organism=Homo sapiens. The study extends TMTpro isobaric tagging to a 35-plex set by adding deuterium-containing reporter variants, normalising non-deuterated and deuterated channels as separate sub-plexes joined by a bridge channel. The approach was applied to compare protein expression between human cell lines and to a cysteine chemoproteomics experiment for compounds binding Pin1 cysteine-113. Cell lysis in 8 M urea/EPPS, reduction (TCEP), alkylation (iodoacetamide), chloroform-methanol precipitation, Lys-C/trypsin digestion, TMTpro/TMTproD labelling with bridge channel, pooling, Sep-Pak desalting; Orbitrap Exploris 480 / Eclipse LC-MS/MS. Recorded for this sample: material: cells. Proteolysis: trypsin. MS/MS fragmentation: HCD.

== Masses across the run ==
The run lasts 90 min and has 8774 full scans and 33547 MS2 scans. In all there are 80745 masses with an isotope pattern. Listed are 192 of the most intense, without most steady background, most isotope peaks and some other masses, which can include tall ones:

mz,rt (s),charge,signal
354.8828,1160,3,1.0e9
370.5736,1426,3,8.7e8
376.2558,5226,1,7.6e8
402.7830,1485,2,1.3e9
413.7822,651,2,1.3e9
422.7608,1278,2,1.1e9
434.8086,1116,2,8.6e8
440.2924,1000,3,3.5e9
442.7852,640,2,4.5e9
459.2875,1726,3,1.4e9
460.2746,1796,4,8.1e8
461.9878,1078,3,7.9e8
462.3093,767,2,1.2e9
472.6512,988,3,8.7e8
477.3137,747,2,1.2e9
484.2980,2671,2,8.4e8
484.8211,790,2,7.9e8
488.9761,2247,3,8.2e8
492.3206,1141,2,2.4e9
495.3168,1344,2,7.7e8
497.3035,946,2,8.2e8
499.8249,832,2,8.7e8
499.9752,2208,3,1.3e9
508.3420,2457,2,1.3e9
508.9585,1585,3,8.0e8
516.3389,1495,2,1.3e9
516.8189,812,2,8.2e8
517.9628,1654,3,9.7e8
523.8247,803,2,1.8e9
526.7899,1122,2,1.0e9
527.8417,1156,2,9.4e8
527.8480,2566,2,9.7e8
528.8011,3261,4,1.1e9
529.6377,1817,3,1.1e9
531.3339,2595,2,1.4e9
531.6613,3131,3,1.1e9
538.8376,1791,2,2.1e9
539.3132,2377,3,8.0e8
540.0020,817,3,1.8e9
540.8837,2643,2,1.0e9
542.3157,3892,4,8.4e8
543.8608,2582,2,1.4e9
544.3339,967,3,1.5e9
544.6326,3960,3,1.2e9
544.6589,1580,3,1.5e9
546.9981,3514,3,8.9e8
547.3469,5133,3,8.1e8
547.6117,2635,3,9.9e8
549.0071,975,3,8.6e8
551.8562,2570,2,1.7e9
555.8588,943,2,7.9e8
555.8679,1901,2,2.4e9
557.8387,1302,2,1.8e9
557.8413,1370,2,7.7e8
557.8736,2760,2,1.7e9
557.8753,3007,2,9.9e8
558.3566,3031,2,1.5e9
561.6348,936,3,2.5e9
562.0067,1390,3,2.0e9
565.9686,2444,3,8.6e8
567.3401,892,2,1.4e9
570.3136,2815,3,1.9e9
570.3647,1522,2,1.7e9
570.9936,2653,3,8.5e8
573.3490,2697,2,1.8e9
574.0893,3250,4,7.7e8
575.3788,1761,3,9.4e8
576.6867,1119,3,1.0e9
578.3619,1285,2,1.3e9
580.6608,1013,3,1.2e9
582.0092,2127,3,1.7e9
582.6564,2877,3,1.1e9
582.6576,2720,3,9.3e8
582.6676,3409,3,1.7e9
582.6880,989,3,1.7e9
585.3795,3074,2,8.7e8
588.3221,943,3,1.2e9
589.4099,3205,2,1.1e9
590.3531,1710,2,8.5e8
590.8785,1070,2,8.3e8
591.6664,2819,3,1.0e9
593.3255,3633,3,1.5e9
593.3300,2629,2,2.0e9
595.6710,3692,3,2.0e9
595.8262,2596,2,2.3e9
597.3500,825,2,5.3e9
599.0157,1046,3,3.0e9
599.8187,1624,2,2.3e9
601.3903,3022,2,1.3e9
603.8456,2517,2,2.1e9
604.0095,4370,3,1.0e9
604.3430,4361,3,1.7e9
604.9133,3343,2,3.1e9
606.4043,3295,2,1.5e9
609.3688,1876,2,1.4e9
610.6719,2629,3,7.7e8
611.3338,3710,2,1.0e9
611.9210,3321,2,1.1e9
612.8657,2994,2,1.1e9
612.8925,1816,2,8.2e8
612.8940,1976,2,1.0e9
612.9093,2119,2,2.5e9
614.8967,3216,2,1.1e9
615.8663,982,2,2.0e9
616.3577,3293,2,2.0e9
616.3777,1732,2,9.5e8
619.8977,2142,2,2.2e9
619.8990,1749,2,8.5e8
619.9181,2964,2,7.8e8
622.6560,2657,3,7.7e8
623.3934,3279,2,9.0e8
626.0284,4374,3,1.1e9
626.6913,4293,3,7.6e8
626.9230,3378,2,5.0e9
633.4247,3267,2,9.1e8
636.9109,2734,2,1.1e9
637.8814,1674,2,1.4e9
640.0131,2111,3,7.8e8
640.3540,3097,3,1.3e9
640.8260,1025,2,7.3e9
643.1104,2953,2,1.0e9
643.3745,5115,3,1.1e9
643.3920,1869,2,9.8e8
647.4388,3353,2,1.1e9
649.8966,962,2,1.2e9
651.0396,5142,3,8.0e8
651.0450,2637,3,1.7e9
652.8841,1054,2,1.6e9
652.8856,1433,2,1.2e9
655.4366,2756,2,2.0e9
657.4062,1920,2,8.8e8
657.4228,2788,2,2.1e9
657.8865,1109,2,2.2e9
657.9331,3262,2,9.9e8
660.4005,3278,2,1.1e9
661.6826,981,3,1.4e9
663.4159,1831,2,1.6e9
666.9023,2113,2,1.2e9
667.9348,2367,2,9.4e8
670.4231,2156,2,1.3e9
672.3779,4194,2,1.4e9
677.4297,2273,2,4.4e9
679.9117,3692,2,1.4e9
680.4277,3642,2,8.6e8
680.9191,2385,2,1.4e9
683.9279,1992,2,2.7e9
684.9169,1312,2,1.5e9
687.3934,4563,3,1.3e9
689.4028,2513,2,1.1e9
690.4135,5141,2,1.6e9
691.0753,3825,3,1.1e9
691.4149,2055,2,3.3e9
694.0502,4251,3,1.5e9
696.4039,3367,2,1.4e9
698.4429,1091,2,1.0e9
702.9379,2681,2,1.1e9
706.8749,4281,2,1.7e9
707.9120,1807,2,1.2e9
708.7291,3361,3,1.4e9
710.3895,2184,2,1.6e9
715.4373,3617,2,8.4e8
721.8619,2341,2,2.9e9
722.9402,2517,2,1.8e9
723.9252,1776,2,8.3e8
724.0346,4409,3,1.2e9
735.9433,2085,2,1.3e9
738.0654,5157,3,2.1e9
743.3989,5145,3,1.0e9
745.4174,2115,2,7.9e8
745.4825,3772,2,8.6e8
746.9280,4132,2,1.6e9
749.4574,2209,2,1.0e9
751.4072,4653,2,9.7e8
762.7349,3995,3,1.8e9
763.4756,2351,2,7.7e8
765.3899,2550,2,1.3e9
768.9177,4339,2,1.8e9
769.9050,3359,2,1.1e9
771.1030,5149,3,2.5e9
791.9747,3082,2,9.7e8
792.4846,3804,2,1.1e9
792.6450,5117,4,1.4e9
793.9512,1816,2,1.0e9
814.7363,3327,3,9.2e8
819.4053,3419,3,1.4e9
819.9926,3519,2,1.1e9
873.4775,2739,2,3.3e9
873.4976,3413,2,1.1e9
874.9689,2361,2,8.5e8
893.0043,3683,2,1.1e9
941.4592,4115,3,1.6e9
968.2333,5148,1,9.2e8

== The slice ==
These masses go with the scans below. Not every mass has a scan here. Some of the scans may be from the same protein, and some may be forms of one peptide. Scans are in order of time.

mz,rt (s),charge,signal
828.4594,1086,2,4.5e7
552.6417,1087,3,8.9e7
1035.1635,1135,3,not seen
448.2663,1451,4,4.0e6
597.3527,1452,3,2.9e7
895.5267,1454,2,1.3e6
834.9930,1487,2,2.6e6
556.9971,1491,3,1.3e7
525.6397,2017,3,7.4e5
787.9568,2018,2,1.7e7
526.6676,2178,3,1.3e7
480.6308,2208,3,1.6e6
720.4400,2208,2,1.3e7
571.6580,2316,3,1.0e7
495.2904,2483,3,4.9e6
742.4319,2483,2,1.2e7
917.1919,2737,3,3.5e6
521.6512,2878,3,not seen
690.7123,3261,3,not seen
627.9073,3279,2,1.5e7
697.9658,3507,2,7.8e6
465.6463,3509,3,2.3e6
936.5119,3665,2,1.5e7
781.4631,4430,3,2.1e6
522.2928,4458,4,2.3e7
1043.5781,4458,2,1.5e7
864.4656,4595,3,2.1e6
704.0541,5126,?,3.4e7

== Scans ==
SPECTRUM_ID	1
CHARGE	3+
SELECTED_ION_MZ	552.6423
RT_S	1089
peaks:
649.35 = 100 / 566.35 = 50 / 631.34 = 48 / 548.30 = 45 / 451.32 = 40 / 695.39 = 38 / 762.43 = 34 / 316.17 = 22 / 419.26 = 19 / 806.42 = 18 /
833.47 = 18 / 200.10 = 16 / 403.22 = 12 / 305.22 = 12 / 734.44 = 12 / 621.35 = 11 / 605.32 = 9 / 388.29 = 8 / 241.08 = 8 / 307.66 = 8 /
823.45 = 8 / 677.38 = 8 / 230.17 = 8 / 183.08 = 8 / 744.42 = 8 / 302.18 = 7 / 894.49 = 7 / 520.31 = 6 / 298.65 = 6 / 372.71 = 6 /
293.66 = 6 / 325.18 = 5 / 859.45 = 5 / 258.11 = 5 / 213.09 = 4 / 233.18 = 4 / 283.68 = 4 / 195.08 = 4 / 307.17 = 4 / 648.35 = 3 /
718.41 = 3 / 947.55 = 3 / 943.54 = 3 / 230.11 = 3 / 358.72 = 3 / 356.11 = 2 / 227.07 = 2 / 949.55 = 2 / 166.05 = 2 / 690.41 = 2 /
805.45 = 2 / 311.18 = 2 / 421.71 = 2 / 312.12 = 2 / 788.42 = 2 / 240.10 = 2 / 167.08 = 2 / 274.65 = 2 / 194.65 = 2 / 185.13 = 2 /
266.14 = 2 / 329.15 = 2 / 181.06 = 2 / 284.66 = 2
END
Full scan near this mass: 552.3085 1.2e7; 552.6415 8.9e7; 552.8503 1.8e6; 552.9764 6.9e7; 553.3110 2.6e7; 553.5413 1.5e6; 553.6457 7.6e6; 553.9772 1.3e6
Ranked matches:
#1 [TMTpro]-NETIAQEDK[TMTpro] | 99%
Source protein: Nuclear pore complex protein Nup133 (NUP133, Q8WUM0)
Peak assignments: {"internal IA": 185.13, "internal AQ": 200.10, "internal QE-CO": 230.11, "internal QE-H2O": 240.10, "internal QE": 258.11, "y2^2": 283.68, "cleaved tag": 305.22, "internal AQE": 329.15, "y4-H2O^2": 403.22, "b1": 419.26, "y1": 451.32, "a2": 520.31, "b2": 548.30, "y2": 566.35, "a3": 621.35, "b3-H2O": 631.34, "b3": 649.35, "y3-H2O": 677.38, "y3": 695.39, "a4": 734.44, "b4-H2O": 744.42, "b4": 762.43, "y4-NH3": 806.42, "y4": 823.45, "b5": 833.47, "y5": 894.49}

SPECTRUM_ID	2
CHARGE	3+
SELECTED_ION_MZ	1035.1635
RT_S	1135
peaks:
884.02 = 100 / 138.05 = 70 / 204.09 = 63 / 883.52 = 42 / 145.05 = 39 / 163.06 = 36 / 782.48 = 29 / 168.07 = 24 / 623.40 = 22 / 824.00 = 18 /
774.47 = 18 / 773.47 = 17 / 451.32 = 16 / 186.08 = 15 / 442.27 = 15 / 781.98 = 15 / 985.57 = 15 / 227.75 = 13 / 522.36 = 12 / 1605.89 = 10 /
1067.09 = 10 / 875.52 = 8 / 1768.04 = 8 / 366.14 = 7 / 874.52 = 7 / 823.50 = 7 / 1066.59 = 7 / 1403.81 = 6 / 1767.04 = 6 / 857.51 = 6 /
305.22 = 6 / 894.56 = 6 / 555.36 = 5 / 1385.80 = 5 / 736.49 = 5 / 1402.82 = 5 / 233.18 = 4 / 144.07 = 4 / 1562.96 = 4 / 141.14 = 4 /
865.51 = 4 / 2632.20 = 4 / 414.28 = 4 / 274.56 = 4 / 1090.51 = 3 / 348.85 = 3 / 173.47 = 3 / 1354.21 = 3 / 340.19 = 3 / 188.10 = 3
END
Ranked matches:
#1 [TMTpro]-HLN[Glycan:HexNAc2Hex7]GTITAK[TMTpro] | 90%
Source protein: CD109 antigen (CD109, Q6YHK3)
Peak assignments: {"oxonium HexNAc fragment": 138.05, "oxonium HexNAc fragment": 144.07, "oxonium HexNAc-2H2O": 168.07, "oxonium HexNAc-H2O": 186.08, "oxonium HexNAc": 204.09, "cleaved tag": 305.22, "oxonium HexHexNAc": 366.14, "a1": 414.28, "b1": 442.27, "y1": 451.32, "y2": 522.36, "b2": 555.36, "y3": 623.40, "y4": 736.49, "Y0^2": 781.98, "Y1^2": 883.52, "y6": 894.56, "Y0": 1562.96}

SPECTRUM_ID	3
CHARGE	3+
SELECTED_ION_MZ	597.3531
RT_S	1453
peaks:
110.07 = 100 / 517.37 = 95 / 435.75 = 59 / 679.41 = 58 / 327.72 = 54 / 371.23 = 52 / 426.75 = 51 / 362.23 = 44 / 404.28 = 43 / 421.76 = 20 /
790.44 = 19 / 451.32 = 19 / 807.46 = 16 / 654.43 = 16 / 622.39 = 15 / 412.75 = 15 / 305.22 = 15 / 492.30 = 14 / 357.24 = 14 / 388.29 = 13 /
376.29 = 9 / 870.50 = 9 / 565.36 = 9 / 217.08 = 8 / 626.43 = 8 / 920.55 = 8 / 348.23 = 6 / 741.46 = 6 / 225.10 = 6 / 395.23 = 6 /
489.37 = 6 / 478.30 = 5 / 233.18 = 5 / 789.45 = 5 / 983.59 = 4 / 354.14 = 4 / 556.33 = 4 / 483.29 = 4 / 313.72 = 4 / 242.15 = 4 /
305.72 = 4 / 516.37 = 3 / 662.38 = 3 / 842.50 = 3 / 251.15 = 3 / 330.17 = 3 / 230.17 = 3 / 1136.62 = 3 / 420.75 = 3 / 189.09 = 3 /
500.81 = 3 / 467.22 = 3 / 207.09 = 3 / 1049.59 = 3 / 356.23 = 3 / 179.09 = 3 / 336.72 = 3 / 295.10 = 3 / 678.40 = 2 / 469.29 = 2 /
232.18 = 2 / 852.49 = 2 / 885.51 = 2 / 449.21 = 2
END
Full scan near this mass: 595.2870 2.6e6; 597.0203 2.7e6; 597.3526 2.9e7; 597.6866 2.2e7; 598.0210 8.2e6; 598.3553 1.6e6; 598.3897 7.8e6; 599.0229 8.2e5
Ranked matches:
#1 [TMTpro]-VIHSELQGGNK[TMTpro] | 99%
Source protein: CD109 antigen (CD109, Q6YHK3)
Peak assignments: {"immonium H": 110.07, "internal SE-CO": 189.09, "internal HS-H2O": 207.09, "internal SE": 217.08, "internal HS": 225.10, "internal LQ": 242.15, "internal IH": 251.15, "cleaved tag": 305.22, "b3^2": 327.72, "internal SEL": 330.17, "internal HSE": 354.14, "b4-H2O^2": 362.23, "b4^2": 371.23, "a1": 376.29, "b1": 404.28, "b5-H2O^2": 426.75, "b5^2": 435.75, "y1": 451.32, "internal IHSE": 467.22, "b6-H2O^2": 483.29, "a2": 489.37, "b6^2": 492.30, "b2": 517.37, "b7^2": 556.33, "y2": 565.36, "y3": 622.39, "a3": 626.43, "b3": 654.43, "y4-NH3": 662.38, "y4": 679.41, "b4": 741.46, "y5-NH3": 790.44, "y5": 807.46, "a5": 842.50, "b5-H2O": 852.49, "b5": 870.50, "y6": 920.55, "b6": 983.59, "y7": 1049.59, "y8": 1136.62}

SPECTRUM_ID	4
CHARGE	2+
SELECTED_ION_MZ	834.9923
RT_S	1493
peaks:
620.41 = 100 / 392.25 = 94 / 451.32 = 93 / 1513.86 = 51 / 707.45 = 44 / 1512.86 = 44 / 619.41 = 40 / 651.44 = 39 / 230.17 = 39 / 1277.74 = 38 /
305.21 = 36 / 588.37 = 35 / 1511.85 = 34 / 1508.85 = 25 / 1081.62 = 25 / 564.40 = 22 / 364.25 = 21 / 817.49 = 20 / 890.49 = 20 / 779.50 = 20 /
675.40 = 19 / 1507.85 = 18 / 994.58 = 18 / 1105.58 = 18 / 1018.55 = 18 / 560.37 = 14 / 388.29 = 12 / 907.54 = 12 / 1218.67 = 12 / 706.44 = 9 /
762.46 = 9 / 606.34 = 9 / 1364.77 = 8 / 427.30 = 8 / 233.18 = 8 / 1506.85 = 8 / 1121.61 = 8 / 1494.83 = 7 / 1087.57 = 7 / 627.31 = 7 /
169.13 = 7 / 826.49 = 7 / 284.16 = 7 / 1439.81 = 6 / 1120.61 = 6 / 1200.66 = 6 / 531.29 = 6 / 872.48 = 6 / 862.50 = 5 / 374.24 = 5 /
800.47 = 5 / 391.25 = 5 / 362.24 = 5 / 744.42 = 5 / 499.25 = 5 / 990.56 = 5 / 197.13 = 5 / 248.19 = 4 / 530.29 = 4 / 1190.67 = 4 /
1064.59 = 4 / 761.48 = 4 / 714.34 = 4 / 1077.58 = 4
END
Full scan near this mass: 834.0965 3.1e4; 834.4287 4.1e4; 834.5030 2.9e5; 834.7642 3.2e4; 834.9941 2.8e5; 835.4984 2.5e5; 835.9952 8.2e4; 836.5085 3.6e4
Ranked matches:
#1 [TMTpro]-SPVSSQQSLK[TMTpro] | 99%
Source protein: GRIP and coiled-coil domain-containing protein 2 (GCC2, Q8IWJ2)
Peak assignments: {"internal PV-CO": 169.13, "internal PV": 197.13, "internal PVS": 284.16, "cleaved tag": 305.21, "a1": 364.25, "b1": 392.25, "y1": 451.32, "internal PVSSQ": 499.25, "a3": 560.37, "y2": 564.40, "b3": 588.37, "internal PVSSQQ": 627.31, "y3": 651.44, "b4": 675.40, "b5-H2O": 744.42, "y4-H2O": 761.48, "y4": 779.50, "precursor-NH3^2": 826.49, "a6": 862.50, "b6-H2O": 872.48, "b6": 890.49, "a7": 990.56, "y6": 994.58, "b7": 1018.55, "y7-NH3": 1064.59, "a8": 1077.58, "y7": 1081.62, "b8-H2O": 1087.57, "b8": 1105.58, "a9": 1190.67, "b9-H2O": 1200.66, "b9": 1218.67, "y9": 1277.74}

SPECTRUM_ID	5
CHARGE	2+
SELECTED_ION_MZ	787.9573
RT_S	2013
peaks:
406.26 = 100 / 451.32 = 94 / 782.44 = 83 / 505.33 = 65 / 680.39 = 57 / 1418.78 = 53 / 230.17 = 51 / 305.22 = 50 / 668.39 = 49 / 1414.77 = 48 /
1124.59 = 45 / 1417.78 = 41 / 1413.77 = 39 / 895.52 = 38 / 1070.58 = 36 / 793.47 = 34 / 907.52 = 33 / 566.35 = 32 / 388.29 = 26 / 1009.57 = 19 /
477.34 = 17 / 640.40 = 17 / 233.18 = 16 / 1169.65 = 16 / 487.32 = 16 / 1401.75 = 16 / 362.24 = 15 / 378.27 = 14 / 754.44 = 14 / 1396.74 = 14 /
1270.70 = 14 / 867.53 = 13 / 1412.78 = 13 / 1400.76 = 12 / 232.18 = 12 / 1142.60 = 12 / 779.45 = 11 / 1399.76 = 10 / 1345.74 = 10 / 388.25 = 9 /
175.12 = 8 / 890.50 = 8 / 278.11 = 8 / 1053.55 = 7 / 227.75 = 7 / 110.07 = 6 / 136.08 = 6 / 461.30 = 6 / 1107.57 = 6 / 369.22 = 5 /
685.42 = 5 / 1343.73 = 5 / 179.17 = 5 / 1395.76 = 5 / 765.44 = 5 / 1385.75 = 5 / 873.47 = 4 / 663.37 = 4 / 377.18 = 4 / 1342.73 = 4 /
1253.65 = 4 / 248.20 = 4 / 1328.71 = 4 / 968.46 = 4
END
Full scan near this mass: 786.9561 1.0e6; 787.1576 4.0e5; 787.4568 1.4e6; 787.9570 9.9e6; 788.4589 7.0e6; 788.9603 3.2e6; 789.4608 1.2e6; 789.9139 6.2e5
Ranked matches:
#1 [TMTpro]-TVYNLNDK[TMTpro] | 99%
Source protein: DNA ligase 3 (LIG3, P49916)
Peak assignments: {"immonium Y": 136.08, "internal YN": 278.11, "cleaved tag": 305.22, "internal VYN": 377.18, "a1": 378.27, "b1": 406.26, "y1": 451.32, "a2": 477.34, "b2-H2O": 487.32, "b2": 505.33, "y2": 566.35, "a3": 640.40, "y3-NH3": 663.37, "b3": 668.39, "y3": 680.39, "a4": 754.44, "precursor-NH3^2": 779.45, "b4": 782.44, "y4": 793.47, "a5": 867.53, "y5-NH3": 890.50, "b5": 895.52, "y5": 907.52, "b6": 1009.57, "y6-NH3": 1053.55, "y6": 1070.58, "b7-NH3": 1107.57, "b7": 1124.59, "y7": 1169.65}

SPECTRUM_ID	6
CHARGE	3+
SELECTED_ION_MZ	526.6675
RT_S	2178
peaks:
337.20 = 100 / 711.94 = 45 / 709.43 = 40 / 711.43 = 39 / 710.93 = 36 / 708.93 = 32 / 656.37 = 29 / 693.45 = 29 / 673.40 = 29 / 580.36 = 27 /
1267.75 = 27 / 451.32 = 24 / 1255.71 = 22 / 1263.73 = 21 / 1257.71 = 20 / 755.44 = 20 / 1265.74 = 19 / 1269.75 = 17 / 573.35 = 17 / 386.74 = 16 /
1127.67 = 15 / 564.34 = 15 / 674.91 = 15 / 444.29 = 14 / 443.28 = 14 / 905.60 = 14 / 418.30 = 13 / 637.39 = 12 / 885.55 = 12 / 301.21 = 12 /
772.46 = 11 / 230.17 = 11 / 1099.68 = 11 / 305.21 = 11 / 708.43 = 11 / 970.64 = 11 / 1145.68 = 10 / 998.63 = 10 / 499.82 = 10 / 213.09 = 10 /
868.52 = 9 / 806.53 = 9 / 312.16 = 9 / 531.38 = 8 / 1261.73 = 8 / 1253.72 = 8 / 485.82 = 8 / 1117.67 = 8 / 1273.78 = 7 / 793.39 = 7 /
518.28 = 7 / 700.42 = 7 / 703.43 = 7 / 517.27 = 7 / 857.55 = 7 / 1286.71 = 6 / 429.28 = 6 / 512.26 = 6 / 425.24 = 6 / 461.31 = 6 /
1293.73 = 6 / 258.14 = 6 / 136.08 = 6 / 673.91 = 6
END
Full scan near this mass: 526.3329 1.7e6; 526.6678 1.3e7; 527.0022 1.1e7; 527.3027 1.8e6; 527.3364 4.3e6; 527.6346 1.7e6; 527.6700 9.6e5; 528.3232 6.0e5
Ranked matches:
#1 [TMTpro]-RPDVILEK[TMTpro] | 99%
Source protein: Cysteine-rich protein 2-binding protein (KAT14, Q9H8E8)
Peak assignments: {"internal PD": 213.09, "cleaved tag": 305.21, "internal PDV": 312.16, "b3^2": 337.20, "b4^2": 386.74, "internal PDVI": 425.24, "b5^2": 443.28, "y1": 451.32, "b1": 461.31, "b6^2": 499.82, "b7^2": 564.34, "y2": 580.36, "b3-NH3": 656.37, "b3": 673.40, "y3": 693.45, "b4-NH3": 755.44, "b4": 772.46, "y4": 806.53, "a5": 857.55, "b5-NH3": 868.52, "b5": 885.55, "y5": 905.60, "a6": 970.64, "b6": 998.63, "y7-H2O": 1099.68, "y7": 1117.67, "b7": 1127.67}

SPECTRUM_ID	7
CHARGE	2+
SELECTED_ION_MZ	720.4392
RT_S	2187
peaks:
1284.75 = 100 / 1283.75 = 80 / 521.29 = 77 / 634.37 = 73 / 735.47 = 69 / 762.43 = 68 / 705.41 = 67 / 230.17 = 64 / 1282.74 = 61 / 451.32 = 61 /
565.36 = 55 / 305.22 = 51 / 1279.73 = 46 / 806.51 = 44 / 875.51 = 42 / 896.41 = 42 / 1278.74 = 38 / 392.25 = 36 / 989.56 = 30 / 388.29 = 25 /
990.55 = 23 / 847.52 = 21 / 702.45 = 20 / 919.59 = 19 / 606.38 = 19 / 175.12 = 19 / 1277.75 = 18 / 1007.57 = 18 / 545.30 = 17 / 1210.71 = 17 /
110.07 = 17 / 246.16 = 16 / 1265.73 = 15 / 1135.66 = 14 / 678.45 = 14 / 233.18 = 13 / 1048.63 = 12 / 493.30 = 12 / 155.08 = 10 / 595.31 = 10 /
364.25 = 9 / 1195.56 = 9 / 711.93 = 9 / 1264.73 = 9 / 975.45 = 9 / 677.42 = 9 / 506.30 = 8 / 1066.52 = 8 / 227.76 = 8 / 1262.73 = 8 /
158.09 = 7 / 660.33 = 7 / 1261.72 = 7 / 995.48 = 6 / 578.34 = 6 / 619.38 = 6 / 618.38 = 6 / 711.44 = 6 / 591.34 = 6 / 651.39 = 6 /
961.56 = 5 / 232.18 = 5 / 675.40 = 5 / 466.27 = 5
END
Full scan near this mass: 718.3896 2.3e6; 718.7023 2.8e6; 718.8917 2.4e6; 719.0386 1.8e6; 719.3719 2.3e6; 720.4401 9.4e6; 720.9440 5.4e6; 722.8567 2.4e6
Ranked matches:
#1 [TMTpro]-SELAGLNK[TMTpro] | 99%
Source protein: GRIP and coiled-coil domain-containing protein 2 (GCC2, Q8IWJ2)
Peak assignments: {"cleaved tag": 305.22, "a1": 364.25, "b1": 392.25, "y1": 451.32, "a2": 493.30, "b2": 521.29, "y2": 565.36, "a3": 606.38, "b3": 634.37, "a4": 677.42, "y3": 678.45, "b4": 705.41, "precursor-H2O^2": 711.44, "precursor-NH3^2": 711.93, "y4": 735.47, "b5": 762.43, "y5": 806.51, "a6": 847.52, "b6": 875.51, "y6": 919.59, "a7": 961.56, "b7": 989.56, "y7": 1048.63}

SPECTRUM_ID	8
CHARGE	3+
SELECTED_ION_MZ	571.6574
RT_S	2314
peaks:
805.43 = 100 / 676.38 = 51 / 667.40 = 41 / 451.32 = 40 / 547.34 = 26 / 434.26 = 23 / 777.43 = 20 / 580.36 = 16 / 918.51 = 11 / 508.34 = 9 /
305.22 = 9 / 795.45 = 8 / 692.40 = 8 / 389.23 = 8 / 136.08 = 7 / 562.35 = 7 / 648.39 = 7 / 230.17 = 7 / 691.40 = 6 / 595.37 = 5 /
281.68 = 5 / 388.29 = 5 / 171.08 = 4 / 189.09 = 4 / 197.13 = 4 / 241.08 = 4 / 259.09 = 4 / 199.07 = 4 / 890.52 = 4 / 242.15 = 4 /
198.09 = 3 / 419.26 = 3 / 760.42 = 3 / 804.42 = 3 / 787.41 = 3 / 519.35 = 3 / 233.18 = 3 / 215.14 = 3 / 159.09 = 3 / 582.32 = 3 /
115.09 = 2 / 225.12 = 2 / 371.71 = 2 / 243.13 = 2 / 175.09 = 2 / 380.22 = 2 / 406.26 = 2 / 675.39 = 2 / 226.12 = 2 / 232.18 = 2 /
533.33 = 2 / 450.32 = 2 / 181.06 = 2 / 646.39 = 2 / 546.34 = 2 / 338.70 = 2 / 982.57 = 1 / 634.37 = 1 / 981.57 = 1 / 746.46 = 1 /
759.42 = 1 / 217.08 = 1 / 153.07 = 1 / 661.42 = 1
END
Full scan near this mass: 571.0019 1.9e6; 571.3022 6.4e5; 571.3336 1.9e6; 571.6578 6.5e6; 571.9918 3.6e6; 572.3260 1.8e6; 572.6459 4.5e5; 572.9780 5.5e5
Ranked matches:
#1 [TMTpro]-ELEEIQSEK[TMTpro] | 99%
Source protein: GRIP and coiled-coil domain-containing protein 2 (GCC2, Q8IWJ2)
Peak assignments: {"internal SE-CO": 189.09, "internal SE-H2O": 199.07, "internal LE-CO": 215.14, "internal SE": 217.08, "internal LE-H2O": 225.12, "internal EE-H2O": 241.08, "internal IQ": 242.15, "internal LE": 243.13, "internal EE": 259.09, "y2-H2O^2": 281.68, "cleaved tag": 305.22, "y4-H2O^2": 389.23, "a1": 406.26, "b1": 434.26, "y1": 451.32, "a2": 519.35, "b2": 547.34, "y2-H2O": 562.35, "y2": 580.36, "a3": 648.39, "y3": 667.40, "b3": 676.38, "a4": 777.43, "b4-H2O": 787.41, "y4": 795.45, "b4": 805.43, "a5": 890.52, "b5": 918.51}

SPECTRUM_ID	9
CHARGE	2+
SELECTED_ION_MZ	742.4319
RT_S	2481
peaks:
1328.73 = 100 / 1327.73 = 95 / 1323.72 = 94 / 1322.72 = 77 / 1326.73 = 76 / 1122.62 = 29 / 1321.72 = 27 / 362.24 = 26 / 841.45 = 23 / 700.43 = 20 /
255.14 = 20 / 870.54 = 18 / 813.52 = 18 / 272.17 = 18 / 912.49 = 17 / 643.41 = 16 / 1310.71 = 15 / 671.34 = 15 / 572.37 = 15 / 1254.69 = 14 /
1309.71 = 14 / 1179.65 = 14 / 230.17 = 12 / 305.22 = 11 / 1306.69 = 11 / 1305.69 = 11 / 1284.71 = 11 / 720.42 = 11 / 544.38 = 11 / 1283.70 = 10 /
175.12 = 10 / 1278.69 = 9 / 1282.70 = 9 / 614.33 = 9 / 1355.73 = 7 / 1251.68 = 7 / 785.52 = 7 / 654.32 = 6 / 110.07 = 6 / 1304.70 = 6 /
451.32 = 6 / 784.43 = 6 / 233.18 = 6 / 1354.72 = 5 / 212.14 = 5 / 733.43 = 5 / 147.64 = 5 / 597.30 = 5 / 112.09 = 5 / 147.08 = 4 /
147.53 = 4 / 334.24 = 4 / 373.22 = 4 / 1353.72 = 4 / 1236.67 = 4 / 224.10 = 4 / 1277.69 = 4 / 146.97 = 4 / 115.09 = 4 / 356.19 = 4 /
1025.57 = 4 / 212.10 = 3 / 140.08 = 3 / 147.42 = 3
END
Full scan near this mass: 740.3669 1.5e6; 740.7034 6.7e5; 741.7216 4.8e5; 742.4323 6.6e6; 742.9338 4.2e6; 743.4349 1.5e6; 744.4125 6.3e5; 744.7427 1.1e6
Ranked matches:
#1 [TMTpro]-GPLAGLGPGSTPR | 99%
Source protein: Nuclear pore complex protein Nup133 (NUP133, Q8WUM0)
Peak assignments: {"immonium R-NH3": 112.09, "y1": 175.12, "internal GPG": 212.10, "y2-NH3": 255.14, "y2": 272.17, "cleaved tag": 305.22, "a1": 334.24, "y3-NH3": 356.19, "b1": 362.24, "y3": 373.22, "a3": 544.38, "b3": 572.37, "y6-NH3": 597.30, "y6": 614.33, "b4": 643.41, "y7-NH3": 654.32, "y7": 671.34, "b5": 700.43, "precursor-H2O^2": 733.43, "y8": 784.43, "a6": 785.52, "b6": 813.52, "y9": 841.45, "b7": 870.54, "y10": 912.49, "y11": 1025.57, "y12": 1122.62}

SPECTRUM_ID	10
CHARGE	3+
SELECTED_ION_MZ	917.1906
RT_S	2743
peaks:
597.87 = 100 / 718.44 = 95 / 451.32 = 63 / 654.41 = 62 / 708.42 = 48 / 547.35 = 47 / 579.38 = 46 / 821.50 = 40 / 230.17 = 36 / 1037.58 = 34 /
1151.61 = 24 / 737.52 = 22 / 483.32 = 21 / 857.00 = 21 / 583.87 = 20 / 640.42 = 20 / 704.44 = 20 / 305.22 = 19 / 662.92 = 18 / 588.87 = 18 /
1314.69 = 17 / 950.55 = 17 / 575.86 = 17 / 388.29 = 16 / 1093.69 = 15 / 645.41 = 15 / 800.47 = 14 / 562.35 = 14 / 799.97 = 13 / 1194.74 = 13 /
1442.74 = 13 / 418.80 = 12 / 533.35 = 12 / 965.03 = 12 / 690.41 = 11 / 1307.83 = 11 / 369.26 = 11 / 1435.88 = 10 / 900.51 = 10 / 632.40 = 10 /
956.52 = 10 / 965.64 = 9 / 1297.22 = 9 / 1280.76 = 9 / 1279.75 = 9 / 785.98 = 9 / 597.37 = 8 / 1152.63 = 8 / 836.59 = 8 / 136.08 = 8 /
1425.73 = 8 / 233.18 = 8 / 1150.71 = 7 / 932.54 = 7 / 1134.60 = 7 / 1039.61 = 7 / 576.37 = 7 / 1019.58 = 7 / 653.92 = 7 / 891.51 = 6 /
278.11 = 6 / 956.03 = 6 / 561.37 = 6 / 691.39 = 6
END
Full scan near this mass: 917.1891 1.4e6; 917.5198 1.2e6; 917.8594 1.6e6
Ranked matches:
#1 [TMTpro]-K[TMTpro]VEQTIQYNSELEQK[TMTpro] | 99%
Source protein: GRIP and coiled-coil domain-containing protein 2 (GCC2, Q8IWJ2)
Peak assignments: {"immonium Y": 136.08, "internal YN": 278.11, "cleaved tag": 305.22, "b1^2": 369.26, "b2^2": 418.80, "y1": 451.32, "b3^2": 483.32, "b4^2": 547.35, "y2-H2O": 561.37, "y2-NH3": 562.35, "y2": 579.38, "b5-H2O^2": 588.87, "b5^2": 597.87, "b6-H2O^2": 645.41, "b6^2": 654.41, "y3-H2O": 690.41, "y3-NH3": 691.39, "y3": 708.42, "b7^2": 718.44, "b1": 737.52, "b8^2": 799.97, "b8^2 13C": 800.47, "y4": 821.50, "b2": 836.59, "b9^2": 857.00, "b10-H2O^2": 891.51, "b10^2": 900.51, "y5-H2O": 932.54, "y5": 950.55, "b11-H2O^2": 956.03, "b11-NH3^2": 956.52, "b11^2": 965.03, "y6": 1037.58, "b4": 1093.69, "y7-NH3": 1134.60, "b5": 1194.74, "b6": 1307.83, "y8": 1314.69, "y9-NH3": 1425.73, "b7": 1435.88, "y9": 1442.74}

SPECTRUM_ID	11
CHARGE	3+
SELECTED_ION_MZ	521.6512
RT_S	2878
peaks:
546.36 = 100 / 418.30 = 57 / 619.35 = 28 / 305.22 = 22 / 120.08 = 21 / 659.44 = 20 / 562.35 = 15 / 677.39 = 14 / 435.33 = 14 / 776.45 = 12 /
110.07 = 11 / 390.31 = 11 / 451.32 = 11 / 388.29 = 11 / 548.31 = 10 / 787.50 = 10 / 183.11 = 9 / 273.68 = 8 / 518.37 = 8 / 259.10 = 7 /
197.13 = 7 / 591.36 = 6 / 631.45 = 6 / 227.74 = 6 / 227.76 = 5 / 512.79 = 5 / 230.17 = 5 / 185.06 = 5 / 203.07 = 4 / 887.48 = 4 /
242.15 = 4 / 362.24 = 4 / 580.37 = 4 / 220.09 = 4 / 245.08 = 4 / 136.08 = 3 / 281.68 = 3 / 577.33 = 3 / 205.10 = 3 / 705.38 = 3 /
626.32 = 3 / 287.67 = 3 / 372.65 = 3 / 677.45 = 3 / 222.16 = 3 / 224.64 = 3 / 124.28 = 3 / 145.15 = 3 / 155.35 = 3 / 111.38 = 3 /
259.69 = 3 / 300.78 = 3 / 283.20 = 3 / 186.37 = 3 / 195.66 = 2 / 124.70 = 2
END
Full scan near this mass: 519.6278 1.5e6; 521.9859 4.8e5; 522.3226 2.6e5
Ranked matches:
#1 [TMTpro]-LQIQVDE[Dehydrated]K[TMTpro] | 70%
#2 [TMTpro]-LQIQVD[Dehydrated]EK[TMTpro] | 20%
Source protein: Iron-sulfur cluster assembly enzyme ISCU (ISCU, Q9H1K1)
Peak assignments, assuming the first: {"internal QI": 242.15, "y2^2": 281.68, "cleaved tag": 305.22, "a1": 390.31, "b1": 418.30, "y1": 451.32, "a2": 518.37, "b2": 546.36, "y2": 562.35, "a3": 631.45, "b3": 659.44, "y3": 677.39, "y4": 776.45, "b4": 787.50, "y5-NH3": 887.48}

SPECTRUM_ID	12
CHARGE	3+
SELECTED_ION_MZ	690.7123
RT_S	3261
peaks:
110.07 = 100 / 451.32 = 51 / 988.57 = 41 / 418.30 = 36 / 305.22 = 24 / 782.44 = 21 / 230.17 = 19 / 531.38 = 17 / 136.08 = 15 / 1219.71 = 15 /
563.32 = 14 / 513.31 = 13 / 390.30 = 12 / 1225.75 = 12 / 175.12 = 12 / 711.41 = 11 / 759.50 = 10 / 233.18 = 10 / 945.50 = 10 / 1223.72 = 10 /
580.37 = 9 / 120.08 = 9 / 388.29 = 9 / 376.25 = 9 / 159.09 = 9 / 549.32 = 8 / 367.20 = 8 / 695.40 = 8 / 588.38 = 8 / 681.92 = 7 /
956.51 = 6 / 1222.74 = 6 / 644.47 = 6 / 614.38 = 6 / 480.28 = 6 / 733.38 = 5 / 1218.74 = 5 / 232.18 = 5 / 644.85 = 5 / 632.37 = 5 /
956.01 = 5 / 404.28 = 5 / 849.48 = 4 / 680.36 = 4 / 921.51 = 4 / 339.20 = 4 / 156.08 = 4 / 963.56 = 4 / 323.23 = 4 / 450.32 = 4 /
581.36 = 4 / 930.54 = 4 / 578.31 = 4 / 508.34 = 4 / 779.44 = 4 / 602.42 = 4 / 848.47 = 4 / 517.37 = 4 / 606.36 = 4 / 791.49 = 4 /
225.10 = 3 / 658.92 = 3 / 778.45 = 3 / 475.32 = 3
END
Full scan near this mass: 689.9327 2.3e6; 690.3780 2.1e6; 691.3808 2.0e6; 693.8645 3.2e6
Ranked matches:
#1 [TMTpro]-ILLDNDHYAMEK[TMTpro] | 99%
Source protein: Lon protease homolog 2, peroxisomal (LONP2, Q86WA8)
Peak assignments: {"immonium H": 110.07, "immonium Y": 136.08, "cleaved tag": 305.22, "a1": 390.30, "b1": 418.30, "y1": 451.32, "b2": 531.38, "b7^2": 563.32, "y2": 580.37, "b3": 644.47, "b8^2": 644.85, "b9^2": 680.36, "y3": 711.41, "b4": 759.50, "y4": 782.44, "y5": 945.50, "b6": 988.57}

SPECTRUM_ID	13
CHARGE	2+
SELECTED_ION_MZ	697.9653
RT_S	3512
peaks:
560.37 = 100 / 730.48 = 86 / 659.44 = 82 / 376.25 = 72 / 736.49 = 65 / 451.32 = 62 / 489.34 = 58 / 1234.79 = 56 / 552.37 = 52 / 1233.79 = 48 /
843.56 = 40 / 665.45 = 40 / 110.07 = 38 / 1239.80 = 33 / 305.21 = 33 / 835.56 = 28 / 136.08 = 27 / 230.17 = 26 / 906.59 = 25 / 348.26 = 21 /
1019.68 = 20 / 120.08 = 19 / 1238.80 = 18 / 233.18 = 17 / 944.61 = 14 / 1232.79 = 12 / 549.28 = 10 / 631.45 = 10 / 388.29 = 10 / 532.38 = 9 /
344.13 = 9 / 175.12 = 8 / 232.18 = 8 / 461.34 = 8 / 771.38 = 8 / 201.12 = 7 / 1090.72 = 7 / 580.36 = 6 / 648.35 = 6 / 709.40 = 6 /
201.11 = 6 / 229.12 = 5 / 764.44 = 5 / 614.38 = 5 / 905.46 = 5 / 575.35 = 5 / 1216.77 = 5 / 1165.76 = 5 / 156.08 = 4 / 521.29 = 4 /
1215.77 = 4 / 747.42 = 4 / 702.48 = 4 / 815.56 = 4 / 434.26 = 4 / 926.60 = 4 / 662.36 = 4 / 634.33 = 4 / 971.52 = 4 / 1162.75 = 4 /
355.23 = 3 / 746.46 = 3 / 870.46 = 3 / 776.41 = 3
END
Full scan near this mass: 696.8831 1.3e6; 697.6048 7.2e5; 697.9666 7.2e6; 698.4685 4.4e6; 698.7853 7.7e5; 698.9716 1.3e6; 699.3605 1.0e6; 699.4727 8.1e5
Ranked matches:
#1 [TMTpro]-ALAVALTK[TMTpro] | 99%
Source protein: Lysosomal alpha-glucosidase (GAA, P10253)
Peak assignments: {"cleaved tag": 305.21, "a1": 348.26, "internal LAVA": 355.23, "b1": 376.25, "y1": 451.32, "a2": 461.34, "b2": 489.34, "a3": 532.38, "y2": 552.37, "b3": 560.37, "a4": 631.45, "b4": 659.44, "y3": 665.45, "a5": 702.48, "b5": 730.48, "y4": 736.49, "a6": 815.56, "y5": 835.56, "b6": 843.56, "y6": 906.59, "b7-H2O": 926.60, "b7": 944.61, "y7": 1019.68}

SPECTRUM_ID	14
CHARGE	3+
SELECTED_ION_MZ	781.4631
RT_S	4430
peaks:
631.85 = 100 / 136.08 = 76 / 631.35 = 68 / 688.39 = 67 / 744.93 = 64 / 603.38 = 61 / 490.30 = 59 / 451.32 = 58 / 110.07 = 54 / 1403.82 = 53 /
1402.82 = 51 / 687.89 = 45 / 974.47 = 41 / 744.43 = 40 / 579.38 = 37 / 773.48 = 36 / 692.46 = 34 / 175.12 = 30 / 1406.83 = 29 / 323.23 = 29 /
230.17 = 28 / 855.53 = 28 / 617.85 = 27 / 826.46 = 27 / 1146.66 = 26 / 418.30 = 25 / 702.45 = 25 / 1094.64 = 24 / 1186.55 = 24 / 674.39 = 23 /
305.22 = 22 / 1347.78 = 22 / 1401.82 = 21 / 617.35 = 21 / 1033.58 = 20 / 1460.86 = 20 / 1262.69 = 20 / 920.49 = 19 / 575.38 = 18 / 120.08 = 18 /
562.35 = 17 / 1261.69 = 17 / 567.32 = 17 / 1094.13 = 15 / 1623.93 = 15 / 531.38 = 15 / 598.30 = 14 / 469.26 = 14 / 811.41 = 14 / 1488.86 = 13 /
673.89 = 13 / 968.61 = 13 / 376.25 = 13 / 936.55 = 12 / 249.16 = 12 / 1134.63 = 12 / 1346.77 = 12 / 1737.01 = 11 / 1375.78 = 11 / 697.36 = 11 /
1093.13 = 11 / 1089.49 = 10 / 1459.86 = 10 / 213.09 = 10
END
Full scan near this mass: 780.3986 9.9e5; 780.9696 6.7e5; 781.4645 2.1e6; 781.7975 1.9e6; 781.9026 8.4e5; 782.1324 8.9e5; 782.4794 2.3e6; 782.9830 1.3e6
Ranked matches:
#1 [TMTpro]-IRPGFEEQILYLQK[TMTpro] | 99%
Source protein: GRIP and coiled-coil domain-containing protein 2 (GCC2, Q8IWJ2)
Peak assignments: {"immonium F": 120.08, "immonium Y": 136.08, "cleaved tag": 305.22, "b1": 418.30, "y1": 451.32, "y2-NH3": 562.35, "b7^2": 567.32, "y2": 579.38, "b8^2": 631.35, "b8^2 13C": 631.85, "b9^2": 687.89, "b9^2 13C": 688.39, "y3": 692.46, "b10^2": 744.43, "b10^2 13C": 744.93, "y4": 855.53, "y5": 968.61, "b8": 1261.69, "b8 13C": 1262.69}

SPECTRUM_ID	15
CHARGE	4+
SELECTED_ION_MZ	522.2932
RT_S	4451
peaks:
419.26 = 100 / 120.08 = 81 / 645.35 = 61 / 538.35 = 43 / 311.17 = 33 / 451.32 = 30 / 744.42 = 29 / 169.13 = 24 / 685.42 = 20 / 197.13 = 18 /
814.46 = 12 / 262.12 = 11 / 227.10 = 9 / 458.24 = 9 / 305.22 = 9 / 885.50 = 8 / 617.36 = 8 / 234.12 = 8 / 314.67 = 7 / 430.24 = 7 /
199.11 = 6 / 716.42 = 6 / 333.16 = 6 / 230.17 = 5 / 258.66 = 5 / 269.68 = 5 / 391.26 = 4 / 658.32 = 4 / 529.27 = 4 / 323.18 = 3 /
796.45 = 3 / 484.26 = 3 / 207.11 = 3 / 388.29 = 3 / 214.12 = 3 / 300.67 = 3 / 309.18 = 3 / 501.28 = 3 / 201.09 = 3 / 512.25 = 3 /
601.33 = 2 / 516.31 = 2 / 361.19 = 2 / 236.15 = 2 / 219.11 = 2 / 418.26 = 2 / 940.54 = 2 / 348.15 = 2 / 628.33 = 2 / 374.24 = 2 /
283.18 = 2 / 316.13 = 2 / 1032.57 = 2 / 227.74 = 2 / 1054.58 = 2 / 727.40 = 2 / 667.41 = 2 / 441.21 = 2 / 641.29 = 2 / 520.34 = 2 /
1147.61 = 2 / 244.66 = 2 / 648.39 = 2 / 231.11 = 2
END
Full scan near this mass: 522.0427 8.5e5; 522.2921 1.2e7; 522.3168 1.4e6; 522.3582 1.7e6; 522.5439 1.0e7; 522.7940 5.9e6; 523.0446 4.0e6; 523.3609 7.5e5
Ranked matches:
#1 [TMTpro]-NPEVPVNFAEFSK[TMTpro] | 99%
Source protein: High mobility group protein B3 (HMGB3, O15347)
Peak assignments: {"immonium F": 120.08, "internal VP-CO": 169.13, "internal VP": 197.13, "internal PE-CO": 199.11, "internal AE": 201.09, "internal VN": 214.12, "internal FA": 219.11, "internal PE": 227.10, "internal NF-CO": 234.12, "internal NF": 262.12, "y2^2": 269.68, "cleaved tag": 305.22, "internal PVN": 311.17, "internal NFA": 333.16, "internal FAE": 348.15, "internal VNF": 361.19, "a1": 391.26, "b1": 419.26, "y1": 451.32, "internal PVNF": 458.24, "b2": 516.31, "y2-H2O": 520.34, "y2": 538.35, "a3": 617.36, "b3-NH3": 628.33, "b3": 645.35, "internal PVNFAE": 658.32, "y3-H2O": 667.41, "y3": 685.42, "a4": 716.42, "b4": 744.42, "y4-H2O": 796.45, "y4": 814.46, "y5": 885.50, "b6": 940.54, "y6": 1032.57, "b7": 1054.58}

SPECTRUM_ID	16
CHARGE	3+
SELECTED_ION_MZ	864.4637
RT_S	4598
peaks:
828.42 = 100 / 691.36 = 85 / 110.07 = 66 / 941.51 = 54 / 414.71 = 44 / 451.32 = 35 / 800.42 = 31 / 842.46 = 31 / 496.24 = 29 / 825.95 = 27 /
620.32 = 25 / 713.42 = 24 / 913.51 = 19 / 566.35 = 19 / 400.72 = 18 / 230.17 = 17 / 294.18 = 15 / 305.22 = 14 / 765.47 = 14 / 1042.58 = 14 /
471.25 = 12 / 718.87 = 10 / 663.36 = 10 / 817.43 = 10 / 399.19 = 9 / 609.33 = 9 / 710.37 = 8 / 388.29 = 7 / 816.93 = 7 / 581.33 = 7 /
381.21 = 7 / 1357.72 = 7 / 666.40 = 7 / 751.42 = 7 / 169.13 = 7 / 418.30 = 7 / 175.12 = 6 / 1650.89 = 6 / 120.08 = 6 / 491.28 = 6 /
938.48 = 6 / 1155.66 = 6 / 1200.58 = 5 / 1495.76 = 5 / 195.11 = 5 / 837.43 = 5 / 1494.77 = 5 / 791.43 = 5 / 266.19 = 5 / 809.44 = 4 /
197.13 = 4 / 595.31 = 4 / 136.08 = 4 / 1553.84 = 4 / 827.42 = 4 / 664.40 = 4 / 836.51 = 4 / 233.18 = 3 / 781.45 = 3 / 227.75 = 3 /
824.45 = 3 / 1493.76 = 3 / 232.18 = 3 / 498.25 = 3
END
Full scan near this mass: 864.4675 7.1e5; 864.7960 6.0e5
Ranked matches:
#1 [TMTpro]-GEEAHLPPVSDLTVEFDK[TMTpro] | 99%
Source protein: Ankyrin repeat and LEM domain-containing protein 2 (ANKLE2, Q86XL3)
Peak assignments: {"immonium H": 110.07, "immonium F": 120.08, "internal PV-CO": 169.13, "internal PP": 195.11, "internal PV": 197.13, "internal PPV": 294.18, "cleaved tag": 305.22, "internal PPVS": 381.21, "internal PVSD": 399.19, "b5^2": 414.71, "y1": 451.32, "b6^2": 471.25, "b2": 491.28, "internal PPVSD": 496.24, "y2": 566.35, "internal PPVSDL": 609.33, "b3": 620.32, "a4": 663.36, "b4": 691.36, "y3": 713.42, "b11^2": 718.87, "a5": 800.42, "b13-H2O^2": 816.93, "y12-NH3^2": 817.43, "y4-H2O": 824.45, "b5": 828.42, "y4": 842.46, "a6": 913.51, "b6": 941.51, "y6": 1042.58, "y7": 1155.66, "y9": 1357.72, "y11": 1553.84}

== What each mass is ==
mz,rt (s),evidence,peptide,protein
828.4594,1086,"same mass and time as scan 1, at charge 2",[TMTpro]-NETIAQEDK[TMTpro],NUP133
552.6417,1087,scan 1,[TMTpro]-NETIAQEDK[TMTpro],NUP133
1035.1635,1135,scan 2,[TMTpro]-HLN[Glycan:HexNAc2Hex7]GTITAK[TMTpro],CD109
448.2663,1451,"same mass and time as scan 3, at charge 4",[TMTpro]-VIHSELQGGNK[TMTpro],CD109
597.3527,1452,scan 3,[TMTpro]-VIHSELQGGNK[TMTpro],CD109
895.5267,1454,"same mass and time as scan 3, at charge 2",[TMTpro]-VIHSELQGGNK[TMTpro],CD109
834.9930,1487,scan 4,[TMTpro]-SPVSSQQSLK[TMTpro],GCC2
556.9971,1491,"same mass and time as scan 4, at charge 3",[TMTpro]-SPVSSQQSLK[TMTpro],GCC2
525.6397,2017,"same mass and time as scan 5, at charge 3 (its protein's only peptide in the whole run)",[TMTpro]-TVYNLNDK[TMTpro],LIG3 (rests on one peptide)
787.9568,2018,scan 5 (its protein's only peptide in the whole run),[TMTpro]-TVYNLNDK[TMTpro],LIG3 (rests on one peptide)
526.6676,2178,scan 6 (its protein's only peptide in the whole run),[TMTpro]-RPDVILEK[TMTpro],KAT14 (rests on one peptide)
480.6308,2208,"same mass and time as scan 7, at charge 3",[TMTpro]-SELAGLNK[TMTpro],GCC2
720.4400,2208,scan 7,[TMTpro]-SELAGLNK[TMTpro],GCC2
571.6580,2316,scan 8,[TMTpro]-ELEEIQSEK[TMTpro],GCC2
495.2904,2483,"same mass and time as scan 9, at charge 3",[TMTpro]-GPLAGLGPGSTPR,NUP133
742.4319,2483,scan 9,[TMTpro]-GPLAGLGPGSTPR,NUP133
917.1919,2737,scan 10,[TMTpro]-K[TMTpro]VEQTIQYNSELEQK[TMTpro],GCC2
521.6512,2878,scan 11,[TMTpro]-LQIQVDE[Dehydrated]K[TMTpro] (site uncertain),ISCU
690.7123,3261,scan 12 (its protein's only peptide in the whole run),[TMTpro]-ILLDNDHYAMEK[TMTpro],LONP2 (rests on one peptide)
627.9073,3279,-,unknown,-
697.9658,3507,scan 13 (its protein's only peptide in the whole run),[TMTpro]-ALAVALTK[TMTpro],GAA (rests on one peptide)
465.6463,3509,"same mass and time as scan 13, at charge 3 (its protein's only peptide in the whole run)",[TMTpro]-ALAVALTK[TMTpro],GAA (rests on one peptide)
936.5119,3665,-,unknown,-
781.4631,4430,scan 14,[TMTpro]-IRPGFEEQILYLQK[TMTpro],GCC2
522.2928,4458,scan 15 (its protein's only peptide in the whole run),[TMTpro]-NPEVPVNFAEFSK[TMTpro],HMGB3 (rests on one peptide)
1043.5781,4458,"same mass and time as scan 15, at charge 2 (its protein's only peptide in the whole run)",[TMTpro]-NPEVPVNFAEFSK[TMTpro],HMGB3 (rests on one peptide)
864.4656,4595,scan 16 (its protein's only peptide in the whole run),[TMTpro]-GEEAHLPPVSDLTVEFDK[TMTpro],ANKLE2 (rests on one peptide)
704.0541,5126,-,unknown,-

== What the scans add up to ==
- Scans 1 and 9: 2 peptides of Nuclear pore complex protein Nup133 (NUP133, Q8WUM0). These scans cover residues 18-30 and 510-518 of its 1156 residues.
- Scans 2 and 3: 2 peptides of CD109 antigen (CD109, Q6YHK3). These scans cover residues 245-253 and 1033-1043 of its 1445 residues.
- Scans 4, 7, 8, 10 and 14: 5 peptides of GRIP and coiled-coil domain-containing protein 2 (GCC2, Q8IWJ2). These scans cover residues 190-203, 406-413, 630-644, 846-854 and 1483-1492 of its 1684 residues.